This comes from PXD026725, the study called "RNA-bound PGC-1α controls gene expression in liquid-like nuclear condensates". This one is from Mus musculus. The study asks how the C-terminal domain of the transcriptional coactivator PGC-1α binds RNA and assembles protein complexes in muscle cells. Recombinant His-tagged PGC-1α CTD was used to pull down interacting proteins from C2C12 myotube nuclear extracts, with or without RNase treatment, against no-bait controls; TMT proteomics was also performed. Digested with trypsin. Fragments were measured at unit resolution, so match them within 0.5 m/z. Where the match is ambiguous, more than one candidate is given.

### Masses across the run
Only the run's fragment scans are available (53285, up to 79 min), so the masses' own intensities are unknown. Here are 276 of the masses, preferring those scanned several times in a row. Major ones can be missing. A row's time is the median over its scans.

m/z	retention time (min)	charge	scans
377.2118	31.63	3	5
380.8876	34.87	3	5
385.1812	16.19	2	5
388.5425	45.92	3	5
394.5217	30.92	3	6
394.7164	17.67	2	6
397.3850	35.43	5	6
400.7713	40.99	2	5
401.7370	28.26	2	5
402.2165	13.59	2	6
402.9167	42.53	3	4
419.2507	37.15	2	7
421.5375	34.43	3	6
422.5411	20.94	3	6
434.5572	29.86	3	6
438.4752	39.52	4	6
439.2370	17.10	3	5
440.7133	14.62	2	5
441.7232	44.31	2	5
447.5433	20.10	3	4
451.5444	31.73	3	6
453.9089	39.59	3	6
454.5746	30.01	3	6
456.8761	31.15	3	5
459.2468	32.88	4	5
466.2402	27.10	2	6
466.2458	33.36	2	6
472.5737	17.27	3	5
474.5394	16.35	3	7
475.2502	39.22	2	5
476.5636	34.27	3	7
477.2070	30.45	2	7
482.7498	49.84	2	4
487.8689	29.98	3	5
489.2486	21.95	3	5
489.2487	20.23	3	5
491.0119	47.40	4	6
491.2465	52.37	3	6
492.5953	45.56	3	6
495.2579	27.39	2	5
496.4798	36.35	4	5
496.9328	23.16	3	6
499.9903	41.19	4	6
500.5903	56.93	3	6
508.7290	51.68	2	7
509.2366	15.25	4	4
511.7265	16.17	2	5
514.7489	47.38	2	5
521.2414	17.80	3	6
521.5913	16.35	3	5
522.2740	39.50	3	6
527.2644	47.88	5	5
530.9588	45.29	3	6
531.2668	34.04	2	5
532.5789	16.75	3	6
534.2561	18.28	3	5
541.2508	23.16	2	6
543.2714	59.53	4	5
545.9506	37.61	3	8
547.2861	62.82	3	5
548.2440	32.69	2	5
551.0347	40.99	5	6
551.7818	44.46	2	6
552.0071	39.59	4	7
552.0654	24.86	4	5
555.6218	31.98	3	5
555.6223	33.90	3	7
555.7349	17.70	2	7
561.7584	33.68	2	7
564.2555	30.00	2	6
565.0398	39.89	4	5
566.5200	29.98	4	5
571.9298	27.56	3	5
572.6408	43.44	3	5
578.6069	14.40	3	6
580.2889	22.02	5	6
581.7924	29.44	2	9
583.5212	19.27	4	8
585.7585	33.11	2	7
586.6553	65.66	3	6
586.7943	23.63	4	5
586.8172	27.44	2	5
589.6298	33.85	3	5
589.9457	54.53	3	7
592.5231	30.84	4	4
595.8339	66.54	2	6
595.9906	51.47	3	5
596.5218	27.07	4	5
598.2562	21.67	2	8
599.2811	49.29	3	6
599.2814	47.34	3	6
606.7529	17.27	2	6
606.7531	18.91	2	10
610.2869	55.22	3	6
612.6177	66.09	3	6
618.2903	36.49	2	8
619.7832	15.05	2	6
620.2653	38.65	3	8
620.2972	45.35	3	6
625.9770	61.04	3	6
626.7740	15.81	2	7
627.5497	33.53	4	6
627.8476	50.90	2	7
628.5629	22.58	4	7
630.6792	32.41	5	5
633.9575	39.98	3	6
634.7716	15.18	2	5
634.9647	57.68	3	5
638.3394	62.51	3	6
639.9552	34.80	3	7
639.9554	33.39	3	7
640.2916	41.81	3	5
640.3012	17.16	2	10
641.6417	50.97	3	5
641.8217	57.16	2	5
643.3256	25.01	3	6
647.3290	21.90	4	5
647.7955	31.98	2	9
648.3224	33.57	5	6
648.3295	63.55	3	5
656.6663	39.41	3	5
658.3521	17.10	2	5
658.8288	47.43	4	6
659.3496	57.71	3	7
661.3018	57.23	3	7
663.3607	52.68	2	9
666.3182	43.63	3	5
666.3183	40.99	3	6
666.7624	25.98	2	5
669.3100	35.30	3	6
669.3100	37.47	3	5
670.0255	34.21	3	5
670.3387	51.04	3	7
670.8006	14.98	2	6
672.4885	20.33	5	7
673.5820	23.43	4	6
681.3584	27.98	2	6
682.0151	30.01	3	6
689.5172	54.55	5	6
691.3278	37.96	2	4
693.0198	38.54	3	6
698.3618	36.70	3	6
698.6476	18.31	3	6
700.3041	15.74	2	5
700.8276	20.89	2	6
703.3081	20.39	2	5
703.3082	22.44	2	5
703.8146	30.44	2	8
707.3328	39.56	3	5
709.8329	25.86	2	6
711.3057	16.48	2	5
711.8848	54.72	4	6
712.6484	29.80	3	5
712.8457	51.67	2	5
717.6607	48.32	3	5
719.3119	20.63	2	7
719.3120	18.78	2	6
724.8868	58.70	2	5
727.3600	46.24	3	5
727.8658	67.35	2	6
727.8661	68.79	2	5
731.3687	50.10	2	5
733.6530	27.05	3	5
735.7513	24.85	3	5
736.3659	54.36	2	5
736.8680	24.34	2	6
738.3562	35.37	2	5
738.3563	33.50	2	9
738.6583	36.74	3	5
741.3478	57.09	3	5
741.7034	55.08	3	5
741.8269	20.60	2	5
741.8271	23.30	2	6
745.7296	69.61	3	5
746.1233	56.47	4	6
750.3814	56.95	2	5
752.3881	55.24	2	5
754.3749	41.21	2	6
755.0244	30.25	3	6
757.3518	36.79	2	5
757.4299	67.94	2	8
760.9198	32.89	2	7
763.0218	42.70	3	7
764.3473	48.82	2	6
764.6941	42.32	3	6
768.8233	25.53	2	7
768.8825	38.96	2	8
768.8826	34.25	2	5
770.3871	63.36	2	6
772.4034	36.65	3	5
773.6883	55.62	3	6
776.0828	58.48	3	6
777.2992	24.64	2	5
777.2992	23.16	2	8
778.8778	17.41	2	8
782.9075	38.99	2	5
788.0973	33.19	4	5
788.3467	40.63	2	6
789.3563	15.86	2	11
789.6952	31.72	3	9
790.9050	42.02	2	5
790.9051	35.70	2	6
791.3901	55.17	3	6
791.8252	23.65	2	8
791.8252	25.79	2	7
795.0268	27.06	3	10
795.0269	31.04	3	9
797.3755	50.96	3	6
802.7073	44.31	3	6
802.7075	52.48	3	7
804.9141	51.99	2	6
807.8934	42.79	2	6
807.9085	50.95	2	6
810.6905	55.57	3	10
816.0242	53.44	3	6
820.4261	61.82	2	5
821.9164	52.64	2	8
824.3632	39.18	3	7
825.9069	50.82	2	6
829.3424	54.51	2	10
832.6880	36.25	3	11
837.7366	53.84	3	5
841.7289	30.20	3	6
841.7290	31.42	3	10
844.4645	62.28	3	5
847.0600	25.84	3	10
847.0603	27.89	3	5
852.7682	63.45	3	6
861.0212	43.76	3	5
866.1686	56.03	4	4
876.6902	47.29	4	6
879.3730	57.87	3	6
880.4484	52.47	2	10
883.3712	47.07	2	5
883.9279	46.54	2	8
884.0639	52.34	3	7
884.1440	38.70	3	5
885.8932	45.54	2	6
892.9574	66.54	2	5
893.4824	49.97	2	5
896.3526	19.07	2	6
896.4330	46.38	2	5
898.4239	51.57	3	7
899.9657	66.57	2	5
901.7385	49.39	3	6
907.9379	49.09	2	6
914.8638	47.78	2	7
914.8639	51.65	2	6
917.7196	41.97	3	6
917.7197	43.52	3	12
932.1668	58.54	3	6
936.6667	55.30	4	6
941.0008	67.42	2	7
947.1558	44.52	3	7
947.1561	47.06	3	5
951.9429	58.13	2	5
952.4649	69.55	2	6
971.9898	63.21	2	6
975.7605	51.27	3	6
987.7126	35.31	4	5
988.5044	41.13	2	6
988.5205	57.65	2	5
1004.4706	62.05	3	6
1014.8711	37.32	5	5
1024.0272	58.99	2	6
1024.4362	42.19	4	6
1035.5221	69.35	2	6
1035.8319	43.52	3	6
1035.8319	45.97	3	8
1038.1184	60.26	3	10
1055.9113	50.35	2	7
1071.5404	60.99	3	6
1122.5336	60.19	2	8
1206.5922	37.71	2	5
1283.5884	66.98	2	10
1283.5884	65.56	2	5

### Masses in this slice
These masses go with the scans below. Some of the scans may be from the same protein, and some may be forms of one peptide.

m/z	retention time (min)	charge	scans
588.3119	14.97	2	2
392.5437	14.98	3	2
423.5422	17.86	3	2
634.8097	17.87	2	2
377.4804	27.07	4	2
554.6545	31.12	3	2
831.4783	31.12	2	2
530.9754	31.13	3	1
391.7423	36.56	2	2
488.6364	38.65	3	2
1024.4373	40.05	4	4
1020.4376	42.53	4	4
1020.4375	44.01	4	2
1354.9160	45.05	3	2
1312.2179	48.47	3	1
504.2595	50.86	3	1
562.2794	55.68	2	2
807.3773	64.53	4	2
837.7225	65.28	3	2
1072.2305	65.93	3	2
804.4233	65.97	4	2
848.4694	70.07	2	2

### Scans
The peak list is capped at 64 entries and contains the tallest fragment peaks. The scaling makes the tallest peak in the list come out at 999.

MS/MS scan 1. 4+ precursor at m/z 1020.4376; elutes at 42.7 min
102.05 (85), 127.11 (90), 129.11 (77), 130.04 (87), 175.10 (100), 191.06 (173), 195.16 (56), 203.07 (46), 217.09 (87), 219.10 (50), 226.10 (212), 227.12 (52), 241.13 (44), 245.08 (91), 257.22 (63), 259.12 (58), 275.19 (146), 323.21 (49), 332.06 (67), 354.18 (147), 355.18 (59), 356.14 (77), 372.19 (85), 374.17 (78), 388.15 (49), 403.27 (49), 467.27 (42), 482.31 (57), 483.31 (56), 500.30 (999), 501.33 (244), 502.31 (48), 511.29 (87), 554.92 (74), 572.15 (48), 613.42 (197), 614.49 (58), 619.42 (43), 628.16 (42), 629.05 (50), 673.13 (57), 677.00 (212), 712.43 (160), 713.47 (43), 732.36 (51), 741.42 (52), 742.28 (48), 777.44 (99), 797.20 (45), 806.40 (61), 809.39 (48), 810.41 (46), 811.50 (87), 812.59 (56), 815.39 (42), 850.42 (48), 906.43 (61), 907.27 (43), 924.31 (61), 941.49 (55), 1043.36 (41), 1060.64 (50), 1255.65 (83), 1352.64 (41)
Matches:
- MAPPPKEVEEDSEDEEM(ox)SEDEDDSSGEEEVVIPQKK, 85%
From: Nucleolin (Ncl, P09405)
Ion assignments: 102.05 [b2^2], 129.11 [y1-18], 130.04 [y1-17], 175.10 [a2], 203.07 [b2], 257.22 [y2-18], 275.19 [y2], 403.27 [y3], 482.31 [y4-18], 500.30 [y4], 501.33 [y4+i], 554.92 [b10^2], 613.42 [y5], 614.49 [y5+i], 712.43 [y6], 713.47 [y6+i], 811.50 [y7], 812.59 [y7+i], 850.42 [b8], 1060.64 [y19^2], 1255.65 [y11]

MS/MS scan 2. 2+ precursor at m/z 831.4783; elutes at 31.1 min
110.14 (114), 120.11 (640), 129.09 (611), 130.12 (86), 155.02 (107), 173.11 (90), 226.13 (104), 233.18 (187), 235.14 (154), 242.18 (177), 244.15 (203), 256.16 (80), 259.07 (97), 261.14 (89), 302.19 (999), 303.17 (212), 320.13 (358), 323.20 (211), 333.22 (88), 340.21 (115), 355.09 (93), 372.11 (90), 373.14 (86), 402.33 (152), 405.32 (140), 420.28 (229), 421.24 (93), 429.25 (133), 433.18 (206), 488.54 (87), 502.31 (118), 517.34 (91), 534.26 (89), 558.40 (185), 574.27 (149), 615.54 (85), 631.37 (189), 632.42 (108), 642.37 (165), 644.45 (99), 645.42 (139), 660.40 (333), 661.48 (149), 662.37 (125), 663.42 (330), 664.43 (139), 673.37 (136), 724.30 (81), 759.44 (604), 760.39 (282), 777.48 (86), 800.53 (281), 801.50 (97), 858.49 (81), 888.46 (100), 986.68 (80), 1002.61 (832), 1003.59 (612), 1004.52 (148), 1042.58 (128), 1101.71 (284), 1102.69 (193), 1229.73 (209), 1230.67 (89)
Matches:
- ATFIKVPQNPHGKPK, 99%
From: Nucleolin (Ncl, P09405)
Ion assignments: 110.14 [H immonium], 120.11 [F immonium], 129.09 [y1-18], 155.02 [b2-18], 173.11 [b2], 226.13 [y2-18], 244.15 [y2], 302.19 [b3-18], 320.13 [b3], 405.32 [a4], 429.25 [y4], 433.18 [b4], 615.54 [y11^2], 642.37 [b6-18], 645.42 [y6-18], 660.40 [b6], 661.48 [b6+i], 663.42 [y6], 664.43 [y6+i], 777.48 [y7], 888.46 [y8-17], 1002.61 [y9], 1003.59 [y9+i], 1101.71 [y10], 1102.69 [y10+i], 1229.73 [y11], 1230.67 [y11+i]

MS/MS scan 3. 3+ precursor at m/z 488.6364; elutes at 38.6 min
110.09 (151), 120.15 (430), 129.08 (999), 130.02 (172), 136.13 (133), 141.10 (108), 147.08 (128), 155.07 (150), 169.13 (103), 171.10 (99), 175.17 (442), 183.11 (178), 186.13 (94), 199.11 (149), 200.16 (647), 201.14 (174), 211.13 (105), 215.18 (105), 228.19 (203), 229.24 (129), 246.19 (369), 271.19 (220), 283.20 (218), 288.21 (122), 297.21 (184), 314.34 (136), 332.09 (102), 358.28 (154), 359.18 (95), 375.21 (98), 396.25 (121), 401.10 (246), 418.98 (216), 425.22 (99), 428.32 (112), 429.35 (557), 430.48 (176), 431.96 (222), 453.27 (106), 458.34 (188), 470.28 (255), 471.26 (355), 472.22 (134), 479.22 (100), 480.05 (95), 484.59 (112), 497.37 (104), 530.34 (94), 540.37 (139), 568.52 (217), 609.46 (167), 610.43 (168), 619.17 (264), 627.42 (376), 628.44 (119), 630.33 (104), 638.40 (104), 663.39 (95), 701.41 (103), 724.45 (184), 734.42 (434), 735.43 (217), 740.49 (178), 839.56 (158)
Matches:
- NITPAKVIPTPGKK, 99%
From: Nucleolin (Ncl, P09405)
Ion assignments: 129.08 [y1-18], 147.08 [y1], 200.16 [a2], 211.13 [b2-17], 215.18 [y4^2], 228.19 [b2], 314.34 [y6^2 or y3-18], 429.35 [y4], 430.48 [y4+i], 484.59 [y9^2], 497.37 [b5], 530.34 [y5], 568.52 [y11^2], 619.17 [y12^2], 627.42 [y6], 628.44 [y6+i], 724.45 [b7], 740.49 [y7], 839.56 [y8]

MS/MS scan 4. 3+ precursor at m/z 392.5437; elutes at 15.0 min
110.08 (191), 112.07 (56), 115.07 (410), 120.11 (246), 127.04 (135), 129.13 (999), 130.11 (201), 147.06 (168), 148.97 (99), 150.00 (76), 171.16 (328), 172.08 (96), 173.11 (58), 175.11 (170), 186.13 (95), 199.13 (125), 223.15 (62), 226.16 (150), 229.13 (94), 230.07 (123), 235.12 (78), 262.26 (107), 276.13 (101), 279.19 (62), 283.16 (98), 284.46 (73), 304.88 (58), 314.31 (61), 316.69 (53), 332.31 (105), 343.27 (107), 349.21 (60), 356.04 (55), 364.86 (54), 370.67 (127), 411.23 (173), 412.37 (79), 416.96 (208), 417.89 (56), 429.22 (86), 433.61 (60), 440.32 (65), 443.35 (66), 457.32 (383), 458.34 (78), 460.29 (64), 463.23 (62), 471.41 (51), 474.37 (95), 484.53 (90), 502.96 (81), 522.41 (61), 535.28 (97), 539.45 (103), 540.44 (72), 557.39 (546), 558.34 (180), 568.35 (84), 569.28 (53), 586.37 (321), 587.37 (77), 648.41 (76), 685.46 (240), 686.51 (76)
Matches:
- GGGGDFKPQGKK, 99%
From: Nucleolin (Ncl, P09405)
Ion assignments: 115.07 [b2], 120.11 [F immonium], 129.13 [y1-18], 147.06 [y1], 229.13 [b4], 279.19 [y5^2], 332.31 [y3], 343.27 [y6^2], 416.96 [y7^2], 460.29 [y4], 474.37 [y8^2], 502.96 [y9^2], 557.39 [y5], 558.34 [y5+i], 685.46 [y6], 686.51 [y6+i]

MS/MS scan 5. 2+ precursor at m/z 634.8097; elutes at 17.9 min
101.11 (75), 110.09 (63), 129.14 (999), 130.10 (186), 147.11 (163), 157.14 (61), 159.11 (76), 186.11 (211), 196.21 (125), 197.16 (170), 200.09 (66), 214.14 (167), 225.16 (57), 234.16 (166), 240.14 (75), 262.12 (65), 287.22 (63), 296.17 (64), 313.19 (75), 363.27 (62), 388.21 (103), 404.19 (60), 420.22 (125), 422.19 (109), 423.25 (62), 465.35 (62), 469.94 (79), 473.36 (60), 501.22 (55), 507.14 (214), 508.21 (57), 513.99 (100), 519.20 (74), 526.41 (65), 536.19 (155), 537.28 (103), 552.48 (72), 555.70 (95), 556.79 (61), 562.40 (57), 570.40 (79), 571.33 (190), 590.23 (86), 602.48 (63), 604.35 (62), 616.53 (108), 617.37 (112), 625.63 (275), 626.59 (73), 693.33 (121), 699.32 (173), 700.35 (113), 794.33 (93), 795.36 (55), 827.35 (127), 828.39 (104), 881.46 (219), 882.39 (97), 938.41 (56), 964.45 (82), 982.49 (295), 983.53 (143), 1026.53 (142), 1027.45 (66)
Matches:
- TGKTSTWSGESK, 99%
From: Nucleolin (Ncl, P09405)
Ion assignments: 129.14 [y1-18], 147.11 [y1], 234.16 [y2], 287.22 [b3], 363.27 [y3], 388.21 [b4], 420.22 [y4], 507.14 [y5], 508.21 [y5+i], 555.70 [y10^2], 625.63 [parent-18^2], 693.33 [y6], 794.33 [y7], 795.36 [y7+i], 881.46 [y8], 882.39 [y8+i], 964.45 [y9-18], 982.49 [y9], 983.53 [y9+i]

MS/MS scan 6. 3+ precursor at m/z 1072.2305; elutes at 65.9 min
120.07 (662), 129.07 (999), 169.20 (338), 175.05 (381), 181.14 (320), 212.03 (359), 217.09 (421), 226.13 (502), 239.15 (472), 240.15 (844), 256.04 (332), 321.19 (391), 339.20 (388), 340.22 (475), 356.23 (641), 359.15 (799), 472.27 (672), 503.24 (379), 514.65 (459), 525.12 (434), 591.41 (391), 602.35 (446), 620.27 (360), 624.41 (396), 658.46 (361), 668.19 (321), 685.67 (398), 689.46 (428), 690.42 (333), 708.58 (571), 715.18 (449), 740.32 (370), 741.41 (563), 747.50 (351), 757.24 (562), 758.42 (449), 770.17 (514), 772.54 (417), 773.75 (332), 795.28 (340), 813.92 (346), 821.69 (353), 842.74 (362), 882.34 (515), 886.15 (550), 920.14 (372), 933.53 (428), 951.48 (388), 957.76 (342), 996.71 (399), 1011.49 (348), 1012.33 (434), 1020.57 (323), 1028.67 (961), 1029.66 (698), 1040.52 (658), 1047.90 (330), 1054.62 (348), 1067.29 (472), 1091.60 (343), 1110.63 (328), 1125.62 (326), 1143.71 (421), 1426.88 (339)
Matches:
- QKVEGSEPTTPFNLFIGNLNPNKSVNELK, 90%
From: Nucleolin (Ncl, P09405)
Ion assignments: 120.07 [F immonium], 129.07 [b2^2 or y1-18], 356.23 [b3], 503.24 [y4], 602.35 [y5], 689.46 [y6], 708.58 [b13^2], 957.76 [y17^2], 1028.67 [y9], 1029.66 [y9+i], 1426.88 [y13]

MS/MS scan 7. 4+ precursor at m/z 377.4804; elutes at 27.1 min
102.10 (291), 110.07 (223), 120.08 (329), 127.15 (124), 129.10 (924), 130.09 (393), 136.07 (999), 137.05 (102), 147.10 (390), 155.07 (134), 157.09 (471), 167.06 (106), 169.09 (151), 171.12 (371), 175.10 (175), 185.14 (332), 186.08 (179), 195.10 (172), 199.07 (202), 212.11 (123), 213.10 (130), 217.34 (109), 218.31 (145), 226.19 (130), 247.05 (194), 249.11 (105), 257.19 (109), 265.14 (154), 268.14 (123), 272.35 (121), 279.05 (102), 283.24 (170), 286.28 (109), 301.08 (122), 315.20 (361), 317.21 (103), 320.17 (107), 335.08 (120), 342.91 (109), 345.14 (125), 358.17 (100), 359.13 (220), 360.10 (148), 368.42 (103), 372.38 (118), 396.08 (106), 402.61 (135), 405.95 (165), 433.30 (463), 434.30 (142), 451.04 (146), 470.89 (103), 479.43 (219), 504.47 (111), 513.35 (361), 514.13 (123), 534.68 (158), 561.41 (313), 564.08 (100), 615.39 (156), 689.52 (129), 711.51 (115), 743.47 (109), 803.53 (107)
Matches:
- ALVPTPGKKGAATPAK, 99%
From: Nucleolin (Ncl, P09405)
Ion assignments: 129.10 [y1-18], 147.10 [y1], 157.09 [a2], 185.14 [b2], 218.31 [y2], 315.20 [y3], 372.38 [y8^2], 513.35 [y11^2], 561.41 [b6-18], 564.08 [y12^2], 615.39 [y7], 743.47 [y8]

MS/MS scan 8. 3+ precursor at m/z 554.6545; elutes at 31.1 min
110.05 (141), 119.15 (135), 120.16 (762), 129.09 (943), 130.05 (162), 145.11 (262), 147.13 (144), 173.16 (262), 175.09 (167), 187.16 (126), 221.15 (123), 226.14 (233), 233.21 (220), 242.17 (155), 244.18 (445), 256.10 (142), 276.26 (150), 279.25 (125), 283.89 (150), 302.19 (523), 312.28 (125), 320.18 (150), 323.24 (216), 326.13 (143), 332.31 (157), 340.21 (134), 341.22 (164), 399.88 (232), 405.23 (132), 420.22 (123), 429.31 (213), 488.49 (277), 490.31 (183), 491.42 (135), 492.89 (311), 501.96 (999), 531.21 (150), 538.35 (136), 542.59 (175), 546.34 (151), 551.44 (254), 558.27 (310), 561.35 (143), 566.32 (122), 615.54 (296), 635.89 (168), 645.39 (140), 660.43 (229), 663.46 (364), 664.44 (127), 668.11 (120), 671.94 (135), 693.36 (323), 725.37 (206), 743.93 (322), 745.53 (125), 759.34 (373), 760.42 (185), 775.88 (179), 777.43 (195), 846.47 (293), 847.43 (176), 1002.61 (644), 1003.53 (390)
Same neutral mass as scan 2, in a different charge state and at about the same time. The peaks in common include that scan's b3, b6, y2, y4, y6, y7, y9 and y11^2.
Matches:
- ATFIKVPQNPHGKPK, 99%
From: Nucleolin (Ncl, P09405)
Ion assignments: 110.05 [H immonium], 120.16 [F immonium], 129.09 [y1-18], 145.11 [a2], 147.13 [y1], 173.16 [b2], 244.18 [y2], 283.89 [y5^2], 302.19 [b3-18], 320.18 [b3], 332.31 [y6^2], 429.31 [y4], 501.96 [y9^2], 551.44 [y10^2], 561.35 [b5], 566.32 [y5], 615.54 [y11^2], 645.39 [y6-18], 660.43 [b6], 663.46 [y6], 664.44 [y6+i], 671.94 [y12^2], 745.53 [y13^2], 777.43 [y7], 1002.61 [y9], 1003.53 [y9+i]

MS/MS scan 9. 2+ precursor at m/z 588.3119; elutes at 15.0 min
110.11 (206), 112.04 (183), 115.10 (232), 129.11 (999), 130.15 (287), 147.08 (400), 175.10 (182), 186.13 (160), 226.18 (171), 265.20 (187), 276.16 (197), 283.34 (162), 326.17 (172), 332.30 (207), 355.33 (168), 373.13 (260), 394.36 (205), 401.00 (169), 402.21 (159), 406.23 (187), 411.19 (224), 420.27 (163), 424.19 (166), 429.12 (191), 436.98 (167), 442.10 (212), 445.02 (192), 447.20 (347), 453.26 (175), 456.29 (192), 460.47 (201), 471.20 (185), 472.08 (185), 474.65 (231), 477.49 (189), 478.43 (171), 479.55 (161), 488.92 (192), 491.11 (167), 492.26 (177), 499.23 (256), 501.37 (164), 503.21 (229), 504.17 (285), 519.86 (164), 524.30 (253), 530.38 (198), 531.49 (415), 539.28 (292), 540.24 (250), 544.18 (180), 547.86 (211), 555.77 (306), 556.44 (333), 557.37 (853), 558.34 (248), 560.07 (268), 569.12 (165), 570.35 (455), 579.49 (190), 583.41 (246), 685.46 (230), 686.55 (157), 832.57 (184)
Same neutral mass as scan 4, at another charge and at about the same time. Shared peaks include that scan's b2, y1, y3, y4, y5 and y6.
Matches:
- GGGGDFKPQGKK, 99%
From: Nucleolin (Ncl, P09405)
Ion assignments: 115.10 [b2], 129.11 [y1-18], 147.08 [y1], 326.17 [b5-18], 332.30 [y3], 460.47 [y4], 491.11 [b6], 531.49 [y10^2], 539.28 [y5-18], 557.37 [y5], 558.34 [y5+i], 560.07 [y11^2], 579.49 [parent-18^2], 685.46 [y6], 832.57 [y7]

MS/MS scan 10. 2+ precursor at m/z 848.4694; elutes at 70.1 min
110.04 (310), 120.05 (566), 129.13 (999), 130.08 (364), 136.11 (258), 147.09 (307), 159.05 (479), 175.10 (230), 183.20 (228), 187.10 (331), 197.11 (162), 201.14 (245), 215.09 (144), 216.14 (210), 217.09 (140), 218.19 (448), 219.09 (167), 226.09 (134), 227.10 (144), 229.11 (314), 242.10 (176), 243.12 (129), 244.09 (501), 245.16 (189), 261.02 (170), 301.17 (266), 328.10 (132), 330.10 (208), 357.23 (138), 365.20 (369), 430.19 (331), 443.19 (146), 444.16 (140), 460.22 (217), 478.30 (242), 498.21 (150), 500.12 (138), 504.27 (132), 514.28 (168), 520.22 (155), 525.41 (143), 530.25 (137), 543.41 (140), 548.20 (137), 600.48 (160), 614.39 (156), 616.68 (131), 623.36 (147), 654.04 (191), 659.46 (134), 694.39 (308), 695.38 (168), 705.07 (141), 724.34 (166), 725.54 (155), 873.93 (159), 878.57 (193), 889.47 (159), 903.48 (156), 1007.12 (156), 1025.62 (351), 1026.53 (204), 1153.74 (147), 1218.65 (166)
Matches:
- SVNELKFAISELFAK, 99%
From: Nucleolin (Ncl, P09405)
Ion assignments: 120.05 [F immonium], 129.13 [y1-18], 147.09 [y1], 159.05 [a2], 187.10 [b2], 201.14 [y2-17], 218.19 [y2], 301.17 [b3], 365.20 [y3], 430.19 [b4], 460.22 [y4-18], 478.30 [y4], 543.41 [b5], 694.39 [y6], 695.38 [y6+i], 878.57 [y8], 889.47 [b8], 1025.62 [y9], 1026.53 [y9+i], 1153.74 [y10], 1218.65 [b11]

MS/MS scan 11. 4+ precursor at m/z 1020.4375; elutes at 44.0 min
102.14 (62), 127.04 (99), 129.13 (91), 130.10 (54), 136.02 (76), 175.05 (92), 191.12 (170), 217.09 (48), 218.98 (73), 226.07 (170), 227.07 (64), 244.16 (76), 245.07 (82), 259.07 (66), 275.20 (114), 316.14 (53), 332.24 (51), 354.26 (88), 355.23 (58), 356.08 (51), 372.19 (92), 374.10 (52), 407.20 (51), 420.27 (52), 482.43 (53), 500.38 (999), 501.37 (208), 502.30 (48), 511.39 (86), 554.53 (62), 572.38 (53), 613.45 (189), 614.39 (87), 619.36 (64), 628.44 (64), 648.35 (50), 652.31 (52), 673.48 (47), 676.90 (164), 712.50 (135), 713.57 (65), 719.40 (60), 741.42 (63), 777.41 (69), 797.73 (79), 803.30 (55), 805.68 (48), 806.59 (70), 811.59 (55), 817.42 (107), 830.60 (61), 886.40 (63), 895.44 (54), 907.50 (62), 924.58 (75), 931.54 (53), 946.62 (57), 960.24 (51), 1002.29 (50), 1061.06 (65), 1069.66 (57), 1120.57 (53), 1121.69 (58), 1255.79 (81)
Same precursor as scan 1. A modification may sit on another residue here, which would move the fragments between the two sites. Shared peaks include that scan's y2, y4, y5, y6, y7 and y11.
Matches:
- M(ox)APPPKEVEEDSEDEEMSEDEDDSSGEEEVVIPQKK, 70%
- MAPPPKEVEEDSEDEEM(ox)SEDEDDSSGEEEVVIPQKK, 15%
From: Nucleolin (Ncl, P09405)
Ion assignments (first sequence): 129.13 [y1-18], 191.12 [a2], 218.98 [b2], 275.20 [y2], 316.14 [b3], 500.38 [y4], 501.37 [y4+i], 613.45 [y5], 614.39 [y5+i], 628.44 [y11^2], 712.50 [y6], 713.57 [y6+i], 811.59 [y7], 1069.66 [y9], 1255.79 [y11]

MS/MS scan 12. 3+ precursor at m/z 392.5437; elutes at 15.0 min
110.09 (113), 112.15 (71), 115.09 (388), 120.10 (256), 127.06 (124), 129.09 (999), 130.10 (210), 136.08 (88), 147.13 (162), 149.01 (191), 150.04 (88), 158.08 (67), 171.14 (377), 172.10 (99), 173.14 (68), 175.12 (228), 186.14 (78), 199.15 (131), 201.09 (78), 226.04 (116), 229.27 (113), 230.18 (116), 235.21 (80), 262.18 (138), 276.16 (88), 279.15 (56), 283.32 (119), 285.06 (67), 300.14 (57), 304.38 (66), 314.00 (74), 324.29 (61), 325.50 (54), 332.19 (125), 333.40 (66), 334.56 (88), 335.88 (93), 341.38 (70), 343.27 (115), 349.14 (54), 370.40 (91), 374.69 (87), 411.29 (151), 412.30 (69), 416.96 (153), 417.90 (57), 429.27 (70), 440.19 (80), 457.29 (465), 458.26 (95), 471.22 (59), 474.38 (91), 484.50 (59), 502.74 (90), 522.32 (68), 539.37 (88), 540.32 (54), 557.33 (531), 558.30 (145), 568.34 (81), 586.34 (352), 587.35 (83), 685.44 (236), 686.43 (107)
Same precursor as scan 4 and at about the same time. Recurring here: that scan's y3, y5, y5^2, y6, y6^2, y7^2, y8^2 and y9^2.
Matches:
- GGGGDFKPQGKK, 99%
From: Nucleolin (Ncl, P09405)
Ion assignments: 115.09 [b2], 120.10 [F immonium], 129.09 [y1-18], 147.13 [y1], 201.09 [a4], 279.15 [y5^2], 332.19 [y3], 343.27 [y6^2], 416.96 [y7^2], 474.38 [y8^2], 502.74 [y9^2], 522.32 [y10-18^2], 539.37 [y5-18], 557.33 [y5], 558.30 [y5+i], 685.44 [y6], 686.43 [y6+i]

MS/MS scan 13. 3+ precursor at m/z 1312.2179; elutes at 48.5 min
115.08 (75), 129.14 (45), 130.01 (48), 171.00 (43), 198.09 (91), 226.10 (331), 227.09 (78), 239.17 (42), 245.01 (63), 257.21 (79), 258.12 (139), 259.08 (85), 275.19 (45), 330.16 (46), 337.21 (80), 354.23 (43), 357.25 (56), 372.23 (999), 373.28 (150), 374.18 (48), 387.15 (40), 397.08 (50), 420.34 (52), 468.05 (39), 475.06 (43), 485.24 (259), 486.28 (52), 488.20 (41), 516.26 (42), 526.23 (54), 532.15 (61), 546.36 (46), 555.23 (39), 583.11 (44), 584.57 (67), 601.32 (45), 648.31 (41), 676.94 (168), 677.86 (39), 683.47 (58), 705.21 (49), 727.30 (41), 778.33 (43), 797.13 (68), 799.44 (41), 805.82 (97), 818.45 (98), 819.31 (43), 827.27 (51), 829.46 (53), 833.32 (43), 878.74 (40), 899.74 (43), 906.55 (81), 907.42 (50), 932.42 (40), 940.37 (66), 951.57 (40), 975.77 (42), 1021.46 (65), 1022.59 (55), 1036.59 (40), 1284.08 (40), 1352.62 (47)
Matches:
- MAPPPKEVEEDSEDEEMSEDEDDSSGEEEVVIPQK, 90%
From: Nucleolin (Ncl, P09405)
Ion assignments: 257.21 [y2-18], 258.12 [y2-17], 275.19 [y2], 354.23 [y3-18], 372.23 [y3], 373.28 [y3+i], 397.08 [b4], 485.24 [y4], 486.28 [y4+i], 584.57 [y5], 683.47 [y6]

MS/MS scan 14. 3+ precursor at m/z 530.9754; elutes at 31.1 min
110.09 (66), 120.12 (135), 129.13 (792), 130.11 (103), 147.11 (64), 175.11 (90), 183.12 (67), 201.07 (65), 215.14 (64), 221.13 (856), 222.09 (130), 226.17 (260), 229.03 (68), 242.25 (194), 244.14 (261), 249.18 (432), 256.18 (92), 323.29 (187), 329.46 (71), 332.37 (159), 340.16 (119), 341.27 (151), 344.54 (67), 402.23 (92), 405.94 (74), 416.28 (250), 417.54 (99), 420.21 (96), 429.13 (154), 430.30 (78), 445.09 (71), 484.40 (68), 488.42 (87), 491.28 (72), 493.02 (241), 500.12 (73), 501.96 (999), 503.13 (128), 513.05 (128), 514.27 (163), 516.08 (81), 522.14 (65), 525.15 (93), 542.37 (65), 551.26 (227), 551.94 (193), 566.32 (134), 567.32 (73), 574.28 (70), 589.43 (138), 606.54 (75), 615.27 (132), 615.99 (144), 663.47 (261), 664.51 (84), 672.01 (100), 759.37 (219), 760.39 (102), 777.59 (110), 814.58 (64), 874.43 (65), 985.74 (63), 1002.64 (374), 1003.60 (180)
Against scan 8, this peptide measures about 71.04 Da lighter. Shared peaks include that scan's y6, y6^2, y7, y9, y9^2, y10^2, y11^2 and y12^2. Shifted by that mass: that scan's b3 to 249.18 (b2 here), b6 to 589.43 (b5 here).
Matches:
- TFIKVPQNPHGKPK, 99%
From: Nucleolin (Ncl, P09405)
Ion assignments: 110.09 [H immonium], 120.12 [F immonium], 129.13 [y1-18], 147.11 [y1], 215.14 [y4^2], 221.13 [a2], 226.17 [y2-18], 244.14 [y2], 249.18 [b2], 332.37 [y6^2], 501.96 [y9^2], 525.15 [parent-18^3], 542.37 [y10-18^2], 551.26 [y10^2], 566.32 [y5], 589.43 [b5], 615.27 [y11^2], 663.47 [y6], 664.51 [y6+i], 672.01 [y12^2], 777.59 [y7], 814.58 [b7], 1002.64 [y9], 1003.60 [y9+i]

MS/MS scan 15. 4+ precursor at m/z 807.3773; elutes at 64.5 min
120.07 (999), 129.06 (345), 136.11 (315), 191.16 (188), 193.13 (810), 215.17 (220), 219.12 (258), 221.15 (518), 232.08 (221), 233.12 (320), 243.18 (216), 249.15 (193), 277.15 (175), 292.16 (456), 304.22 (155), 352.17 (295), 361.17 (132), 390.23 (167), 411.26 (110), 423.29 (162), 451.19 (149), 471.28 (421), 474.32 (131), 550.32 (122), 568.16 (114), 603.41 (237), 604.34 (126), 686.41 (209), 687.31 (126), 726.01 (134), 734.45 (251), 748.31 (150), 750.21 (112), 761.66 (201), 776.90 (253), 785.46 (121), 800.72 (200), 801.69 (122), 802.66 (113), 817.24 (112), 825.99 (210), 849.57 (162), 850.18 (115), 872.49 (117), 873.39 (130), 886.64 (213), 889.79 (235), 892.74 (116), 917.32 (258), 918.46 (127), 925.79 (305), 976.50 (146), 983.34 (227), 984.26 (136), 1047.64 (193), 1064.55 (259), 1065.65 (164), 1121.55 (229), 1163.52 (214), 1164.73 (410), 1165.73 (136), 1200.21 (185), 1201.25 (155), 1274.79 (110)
Matches:
- GYAFIEFASFEDAKEALNSC(cam)NKMEIEGR, 98%
From: Nucleolin (Ncl, P09405)
Ion assignments: 120.07 [F immonium], 136.11 [Y immonium], 193.13 [a2], 215.17 [y2-17], 221.15 [b2], 232.08 [y2], 292.16 [b3], 361.17 [y3], 411.26 [a4], 474.32 [y4], 603.41 [y5], 726.01 [y12^2], 734.45 [y6], 776.90 [y20^3], 800.72 [y21^3], 825.99 [y14^2], 892.74 [y23^3], 925.79 [y16^2], 976.50 [y8], 983.34 [y17^2], 1047.64 [y18^2], 1164.73 [y20^2], 1200.21 [y21^2]

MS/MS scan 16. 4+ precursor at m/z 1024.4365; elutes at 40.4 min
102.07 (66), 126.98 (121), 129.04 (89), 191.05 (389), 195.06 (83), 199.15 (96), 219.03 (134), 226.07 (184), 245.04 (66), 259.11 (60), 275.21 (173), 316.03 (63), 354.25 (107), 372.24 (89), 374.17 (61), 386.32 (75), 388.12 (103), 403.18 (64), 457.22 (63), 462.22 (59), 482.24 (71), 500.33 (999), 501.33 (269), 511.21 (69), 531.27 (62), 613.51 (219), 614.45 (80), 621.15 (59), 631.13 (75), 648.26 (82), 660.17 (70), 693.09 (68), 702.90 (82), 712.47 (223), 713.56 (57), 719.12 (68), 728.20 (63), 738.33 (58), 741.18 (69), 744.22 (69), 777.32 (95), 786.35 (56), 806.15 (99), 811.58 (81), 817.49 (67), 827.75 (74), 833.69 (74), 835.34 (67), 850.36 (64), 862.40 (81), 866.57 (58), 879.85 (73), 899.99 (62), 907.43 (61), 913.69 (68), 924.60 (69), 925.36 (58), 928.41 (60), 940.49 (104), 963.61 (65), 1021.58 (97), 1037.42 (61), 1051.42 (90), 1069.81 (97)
Against scan 1, the neutral mass is about 16.00 Da heavier. Shared peaks include scan 1's y2, y3, y4, y5, y6 and y7. Shifted by that mass: scan 1's b2 to 219.03, b8 to 866.57.
Matches:
- M(ox)APPPKEVEEDSEDEEM(ox)SEDEDDSSGEEEVVIPQKK, 90%
From: Nucleolin (Ncl, P09405)
Ion assignments: 191.05 [a2], 219.03 [b2], 275.21 [y2], 316.03 [b3], 386.32 [y3-17], 403.18 [y3], 500.33 [y4], 501.33 [y4+i], 613.51 [y5], 614.45 [y5+i], 712.47 [y6], 713.56 [y6+i], 811.58 [y7], 850.36 [b15^2], 866.57 [b8], 940.49 [y8], 1069.81 [y9]

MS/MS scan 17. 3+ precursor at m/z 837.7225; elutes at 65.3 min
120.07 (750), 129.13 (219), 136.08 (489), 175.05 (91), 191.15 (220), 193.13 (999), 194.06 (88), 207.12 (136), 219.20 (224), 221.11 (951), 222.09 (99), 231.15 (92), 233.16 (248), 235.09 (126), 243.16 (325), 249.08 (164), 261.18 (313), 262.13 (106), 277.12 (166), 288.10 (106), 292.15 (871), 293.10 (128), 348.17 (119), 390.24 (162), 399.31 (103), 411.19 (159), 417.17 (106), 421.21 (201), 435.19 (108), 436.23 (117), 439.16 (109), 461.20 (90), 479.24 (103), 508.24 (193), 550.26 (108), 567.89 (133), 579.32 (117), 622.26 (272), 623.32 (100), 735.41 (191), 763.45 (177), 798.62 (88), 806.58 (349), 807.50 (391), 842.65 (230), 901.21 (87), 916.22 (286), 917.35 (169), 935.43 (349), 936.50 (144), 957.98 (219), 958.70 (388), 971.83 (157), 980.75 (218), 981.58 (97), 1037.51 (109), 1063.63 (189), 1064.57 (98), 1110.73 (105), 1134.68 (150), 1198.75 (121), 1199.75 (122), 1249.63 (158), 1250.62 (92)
Compared with scan 15, the neutral mass is about 715.33 Da lighter. Shared peaks include that scan's b2 and b3. Shifted by that mass, divided by the ion's charge: that scan's y8 to 261.18 (y2 here), y21^2 to 842.65 (y15^2 here).
Matches:
- GYAFIEFASFEDAKEALNSC(cam)NK, 99%
From: Nucleolin (Ncl, P09405)
Ion assignments: 120.07 [F immonium], 129.13 [y1-18], 136.08 [Y immonium], 193.13 [a2], 221.11 [b2], 243.16 [y2-18], 261.18 [y2], 292.15 [b3], 421.21 [y3], 439.16 [b4], 508.24 [y4], 622.26 [y5], 623.32 [y5+i], 735.41 [y6], 763.45 [y13^2], 806.58 [y7 or y14^2], 842.65 [y15^2], 916.22 [y16^2], 935.43 [y8], 936.50 [y8+i], 980.75 [y17^2], 1063.63 [y9], 1064.57 [y9+i], 1110.73 [y19^2], 1134.68 [y10], 1249.63 [y11], 1250.62 [y11+i]

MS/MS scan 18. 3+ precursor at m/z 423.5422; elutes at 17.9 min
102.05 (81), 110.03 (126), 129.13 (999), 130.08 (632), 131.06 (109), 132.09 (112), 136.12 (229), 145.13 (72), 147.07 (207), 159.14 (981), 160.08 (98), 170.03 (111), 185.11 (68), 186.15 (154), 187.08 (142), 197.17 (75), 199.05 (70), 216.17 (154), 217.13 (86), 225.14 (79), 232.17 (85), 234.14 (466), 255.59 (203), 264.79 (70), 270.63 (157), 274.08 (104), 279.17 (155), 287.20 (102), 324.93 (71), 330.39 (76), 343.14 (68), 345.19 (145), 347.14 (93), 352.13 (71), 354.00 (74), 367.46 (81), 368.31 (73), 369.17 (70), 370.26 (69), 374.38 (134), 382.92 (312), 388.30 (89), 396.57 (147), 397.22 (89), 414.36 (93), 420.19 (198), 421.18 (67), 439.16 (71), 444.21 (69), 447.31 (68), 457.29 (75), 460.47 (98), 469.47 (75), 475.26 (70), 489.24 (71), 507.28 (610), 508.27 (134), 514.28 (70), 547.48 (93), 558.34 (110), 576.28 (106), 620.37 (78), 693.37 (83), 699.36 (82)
The same neutral mass as scan 5, in a different charge state and at about the same time. Recurring here: scan 5's b3, b4, y1, y2, y4, y5 and y6.
Matches:
- TGKTSTWSGESK, 99%
From: Nucleolin (Ncl, P09405)
Ion assignments: 129.13 [y1-18], 147.07 [y1], 216.17 [y2-18], 234.14 [y2], 287.20 [b3], 345.19 [y3-18], 347.14 [y6^2], 388.30 [b4], 420.19 [y4], 421.18 [y4+i], 457.29 [b5-18], 475.26 [b5], 489.24 [y5-18], 507.28 [y5], 508.27 [y5+i], 576.28 [b6], 693.37 [y6]

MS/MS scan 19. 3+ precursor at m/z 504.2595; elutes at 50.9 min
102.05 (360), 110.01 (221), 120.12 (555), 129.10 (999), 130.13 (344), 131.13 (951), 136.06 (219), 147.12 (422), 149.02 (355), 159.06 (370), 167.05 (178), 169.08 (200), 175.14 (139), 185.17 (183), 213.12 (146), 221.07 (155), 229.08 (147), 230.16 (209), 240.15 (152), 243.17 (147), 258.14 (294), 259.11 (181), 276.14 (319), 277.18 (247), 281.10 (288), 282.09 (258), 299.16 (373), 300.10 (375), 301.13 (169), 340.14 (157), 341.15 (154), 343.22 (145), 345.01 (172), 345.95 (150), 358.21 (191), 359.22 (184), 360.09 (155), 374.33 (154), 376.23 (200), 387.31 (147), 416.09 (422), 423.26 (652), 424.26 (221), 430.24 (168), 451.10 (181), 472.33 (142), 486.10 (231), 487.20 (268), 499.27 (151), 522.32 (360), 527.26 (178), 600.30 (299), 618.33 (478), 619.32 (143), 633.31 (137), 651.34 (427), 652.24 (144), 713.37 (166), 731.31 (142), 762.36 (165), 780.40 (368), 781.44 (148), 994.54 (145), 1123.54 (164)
Matches:
- SATKETLEEVFEK, 99%
From: Nucleolin (Ncl, P09405)
Ion assignments: 120.12 [F immonium], 129.10 [y1-18], 131.13 [a2], 147.12 [y1], 159.06 [b2], 258.14 [y2-18], 276.14 [y2], 423.26 [y3], 424.26 [y3+i], 499.27 [b5-18], 522.32 [y4], 600.30 [b6-18], 618.33 [b6 or b11^2], 633.31 [y5-18], 651.34 [y5], 652.24 [y5+i], 713.37 [b7-18], 731.31 [b7], 762.36 [y6-18], 780.40 [y6], 781.44 [y6+i], 994.54 [y8], 1123.54 [y9]

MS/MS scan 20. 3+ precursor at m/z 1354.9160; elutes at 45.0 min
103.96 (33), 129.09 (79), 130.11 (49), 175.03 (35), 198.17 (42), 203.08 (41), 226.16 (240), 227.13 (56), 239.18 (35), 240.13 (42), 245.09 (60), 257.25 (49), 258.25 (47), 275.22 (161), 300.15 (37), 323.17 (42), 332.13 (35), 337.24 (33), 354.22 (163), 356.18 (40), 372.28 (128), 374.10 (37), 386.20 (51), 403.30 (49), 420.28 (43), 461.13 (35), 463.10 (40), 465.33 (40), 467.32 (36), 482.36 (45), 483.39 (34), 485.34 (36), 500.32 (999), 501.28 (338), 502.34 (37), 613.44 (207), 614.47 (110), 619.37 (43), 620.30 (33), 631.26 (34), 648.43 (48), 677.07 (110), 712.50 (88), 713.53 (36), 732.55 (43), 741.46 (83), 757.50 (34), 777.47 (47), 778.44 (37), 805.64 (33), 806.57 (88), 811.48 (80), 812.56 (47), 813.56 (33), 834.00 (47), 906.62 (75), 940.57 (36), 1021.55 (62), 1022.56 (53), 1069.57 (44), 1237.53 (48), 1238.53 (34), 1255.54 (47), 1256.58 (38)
Compared with scan 1, the neutral mass is about 16.00 Da lighter. The peaks in common include that scan's b2, y2, y3, y4, y5, y6 and y7.
Matches:
- MAPPPKEVEEDSEDEEMSEDEDDSSGEEEVVIPQKK, 90%
From: Nucleolin (Ncl, P09405)
Ion assignments: 129.09 [y1-18], 175.03 [a2], 203.08 [b2], 257.25 [y2-18], 275.22 [y2], 300.15 [b3], 403.30 [y3], 482.36 [y4-18], 500.32 [y4], 501.28 [y4+i], 613.44 [y5], 614.47 [y5+i], 712.50 [y6], 713.53 [y6+i], 811.48 [y7], 812.56 [y7+i], 940.57 [y8], 1069.57 [y9]

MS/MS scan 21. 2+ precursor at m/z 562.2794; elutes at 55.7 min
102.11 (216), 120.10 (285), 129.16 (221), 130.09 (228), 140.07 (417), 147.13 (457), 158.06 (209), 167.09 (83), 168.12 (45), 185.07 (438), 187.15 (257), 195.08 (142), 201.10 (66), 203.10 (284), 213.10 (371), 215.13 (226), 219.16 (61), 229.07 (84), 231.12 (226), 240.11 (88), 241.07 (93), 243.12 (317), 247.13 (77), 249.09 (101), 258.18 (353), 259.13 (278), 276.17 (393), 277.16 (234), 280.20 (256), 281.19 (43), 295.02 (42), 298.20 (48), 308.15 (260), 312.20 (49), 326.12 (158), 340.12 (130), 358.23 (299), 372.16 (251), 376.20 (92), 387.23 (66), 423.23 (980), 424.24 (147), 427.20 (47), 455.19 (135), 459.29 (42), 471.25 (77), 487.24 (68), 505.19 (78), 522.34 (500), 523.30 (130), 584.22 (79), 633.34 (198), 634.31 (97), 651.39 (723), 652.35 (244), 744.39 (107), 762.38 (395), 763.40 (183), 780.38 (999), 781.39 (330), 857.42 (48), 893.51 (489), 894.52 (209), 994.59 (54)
Relative to scan 19, the neutral mass is about 387.21 Da lighter. Shared peaks include scan 19's y1, y2, y3, y4, y5, y6 and y8.
Matches:
- ETLEEVFEK, 99%
From: Nucleolin (Ncl, P09405)
Ion assignments: 102.11 [a1], 120.10 [F immonium], 129.16 [y1-18], 130.09 [y1-17], 147.13 [y1], 203.10 [a2], 213.10 [b2-18], 231.12 [b2], 258.18 [y2-18], 276.17 [y2], 326.12 [b3-18 or y5^2], 423.23 [y3], 424.24 [y3+i], 455.19 [b4-18], 505.19 [y4-17], 522.34 [y4], 523.30 [y4+i], 584.22 [b5-18], 633.34 [y5-18], 651.39 [y5], 652.35 [y5+i], 780.38 [y6], 781.39 [y6+i], 893.51 [y7], 894.52 [y7+i], 994.59 [y8]

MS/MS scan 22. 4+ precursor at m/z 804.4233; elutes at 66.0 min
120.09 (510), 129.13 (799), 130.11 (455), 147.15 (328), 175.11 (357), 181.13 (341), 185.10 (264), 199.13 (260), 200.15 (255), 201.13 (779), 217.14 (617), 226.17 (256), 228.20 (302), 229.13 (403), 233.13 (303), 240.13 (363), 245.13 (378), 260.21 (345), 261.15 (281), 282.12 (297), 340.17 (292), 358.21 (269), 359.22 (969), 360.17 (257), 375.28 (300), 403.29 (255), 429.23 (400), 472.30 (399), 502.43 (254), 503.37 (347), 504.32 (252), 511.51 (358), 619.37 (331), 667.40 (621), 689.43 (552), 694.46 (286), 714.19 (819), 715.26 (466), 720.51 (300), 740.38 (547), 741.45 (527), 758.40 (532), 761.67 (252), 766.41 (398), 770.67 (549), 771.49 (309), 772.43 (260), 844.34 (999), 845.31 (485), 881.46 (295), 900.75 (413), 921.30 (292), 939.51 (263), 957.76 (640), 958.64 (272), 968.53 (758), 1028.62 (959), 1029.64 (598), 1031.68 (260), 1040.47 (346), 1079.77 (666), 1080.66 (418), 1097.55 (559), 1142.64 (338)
The same neutral mass as scan 6, in a different charge state and at about the same time. Recurring here: scan 6's y4, y6, y9 and y17^2.
Matches:
- QKVEGSEPTTPFNLFIGNLNPNKSVNELK, 99%
From: Nucleolin (Ncl, P09405)
Ion assignments: 120.09 [F immonium], 129.13 [b2^2 or y1-18], 147.15 [y1], 229.13 [a2], 260.21 [y2], 503.37 [y4], 689.43 [y6], 758.40 [b7], 761.67 [y14-18^2], 770.67 [y14^2], 844.34 [y15^2], 900.75 [y16^2], 939.51 [b9-17], 957.76 [y17^2], 1028.62 [y9], 1029.64 [y9+i], 1079.77 [y19^2], 1142.64 [y10]

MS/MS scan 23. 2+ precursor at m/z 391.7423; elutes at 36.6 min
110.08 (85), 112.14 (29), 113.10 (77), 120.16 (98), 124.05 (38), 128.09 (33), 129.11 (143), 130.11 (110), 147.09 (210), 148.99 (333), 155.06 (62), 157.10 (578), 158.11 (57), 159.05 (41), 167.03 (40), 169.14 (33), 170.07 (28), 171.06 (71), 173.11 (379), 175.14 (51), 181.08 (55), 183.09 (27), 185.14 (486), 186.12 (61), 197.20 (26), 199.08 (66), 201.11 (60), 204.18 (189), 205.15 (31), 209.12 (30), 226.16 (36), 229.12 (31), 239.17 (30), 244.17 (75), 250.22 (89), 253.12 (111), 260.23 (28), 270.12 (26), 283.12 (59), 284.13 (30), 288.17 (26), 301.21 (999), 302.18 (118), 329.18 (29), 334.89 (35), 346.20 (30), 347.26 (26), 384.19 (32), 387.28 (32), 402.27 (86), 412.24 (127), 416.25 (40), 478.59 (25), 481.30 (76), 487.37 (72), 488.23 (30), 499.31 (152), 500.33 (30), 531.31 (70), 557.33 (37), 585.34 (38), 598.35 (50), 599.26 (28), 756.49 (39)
Matches:
- ALVPTPGK, 99%
From: Nucleolin (Ncl, P09405)
Ion assignments: 129.11 [y1-18], 147.09 [y1], 157.10 [a2], 185.14 [b2], 204.18 [y2], 250.22 [y5^2], 301.21 [y3], 402.27 [y4], 481.30 [y5-18], 499.31 [y5], 500.33 [y5+i], 598.35 [y6]

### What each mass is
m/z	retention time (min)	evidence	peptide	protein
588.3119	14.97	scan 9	GGGGDFKPQGKK	Ncl
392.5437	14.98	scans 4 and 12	GGGGDFKPQGKK	Ncl
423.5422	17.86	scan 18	TGKTSTWSGESK	Ncl
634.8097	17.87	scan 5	TGKTSTWSGESK	Ncl
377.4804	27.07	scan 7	ALVPTPGKKGAATPAK	Ncl
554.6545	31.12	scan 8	ATFIKVPQNPHGKPK	Ncl
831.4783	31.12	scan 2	ATFIKVPQNPHGKPK	Ncl
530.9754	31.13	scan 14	TFIKVPQNPHGKPK	Ncl
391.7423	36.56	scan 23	ALVPTPGK	Ncl
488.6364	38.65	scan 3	NITPAKVIPTPGKK	Ncl
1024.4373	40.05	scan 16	M(ox)APPPKEVEEDSEDEEM(ox)SEDEDDSSGEEEVVIPQKK	Ncl
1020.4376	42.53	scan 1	MAPPPKEVEEDSEDEEM(ox)SEDEDDSSGEEEVVIPQKK	Ncl
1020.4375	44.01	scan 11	M(ox)APPPKEVEEDSEDEEMSEDEDDSSGEEEVVIPQKK (site uncertain)	Ncl
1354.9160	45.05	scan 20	MAPPPKEVEEDSEDEEMSEDEDDSSGEEEVVIPQKK	Ncl
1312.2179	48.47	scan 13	MAPPPKEVEEDSEDEEMSEDEDDSSGEEEVVIPQK	Ncl
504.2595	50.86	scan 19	SATKETLEEVFEK	Ncl
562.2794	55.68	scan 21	ETLEEVFEK	Ncl
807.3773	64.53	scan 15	GYAFIEFASFEDAKEALNSC(cam)NKMEIEGR	Ncl
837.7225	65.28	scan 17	GYAFIEFASFEDAKEALNSC(cam)NK	Ncl
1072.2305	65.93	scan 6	QKVEGSEPTTPFNLFIGNLNPNKSVNELK	Ncl
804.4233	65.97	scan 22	QKVEGSEPTTPFNLFIGNLNPNKSVNELK	Ncl
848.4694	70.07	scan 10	SVNELKFAISELFAK	Ncl

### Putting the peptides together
- Scans 1, 2, 3, 4, 5, 6, 7, 8, 9, 10, 11, 12, 13, 14, 15, 16, 17, 18, 19, 20, 21, 22 and 23: 15 peptides of Nucleolin (Ncl, P09405). These scans cover residues 17-52, 97-110, 117-132, 298-335, 476-487, 497-552 and 692-703 of its 707 residues.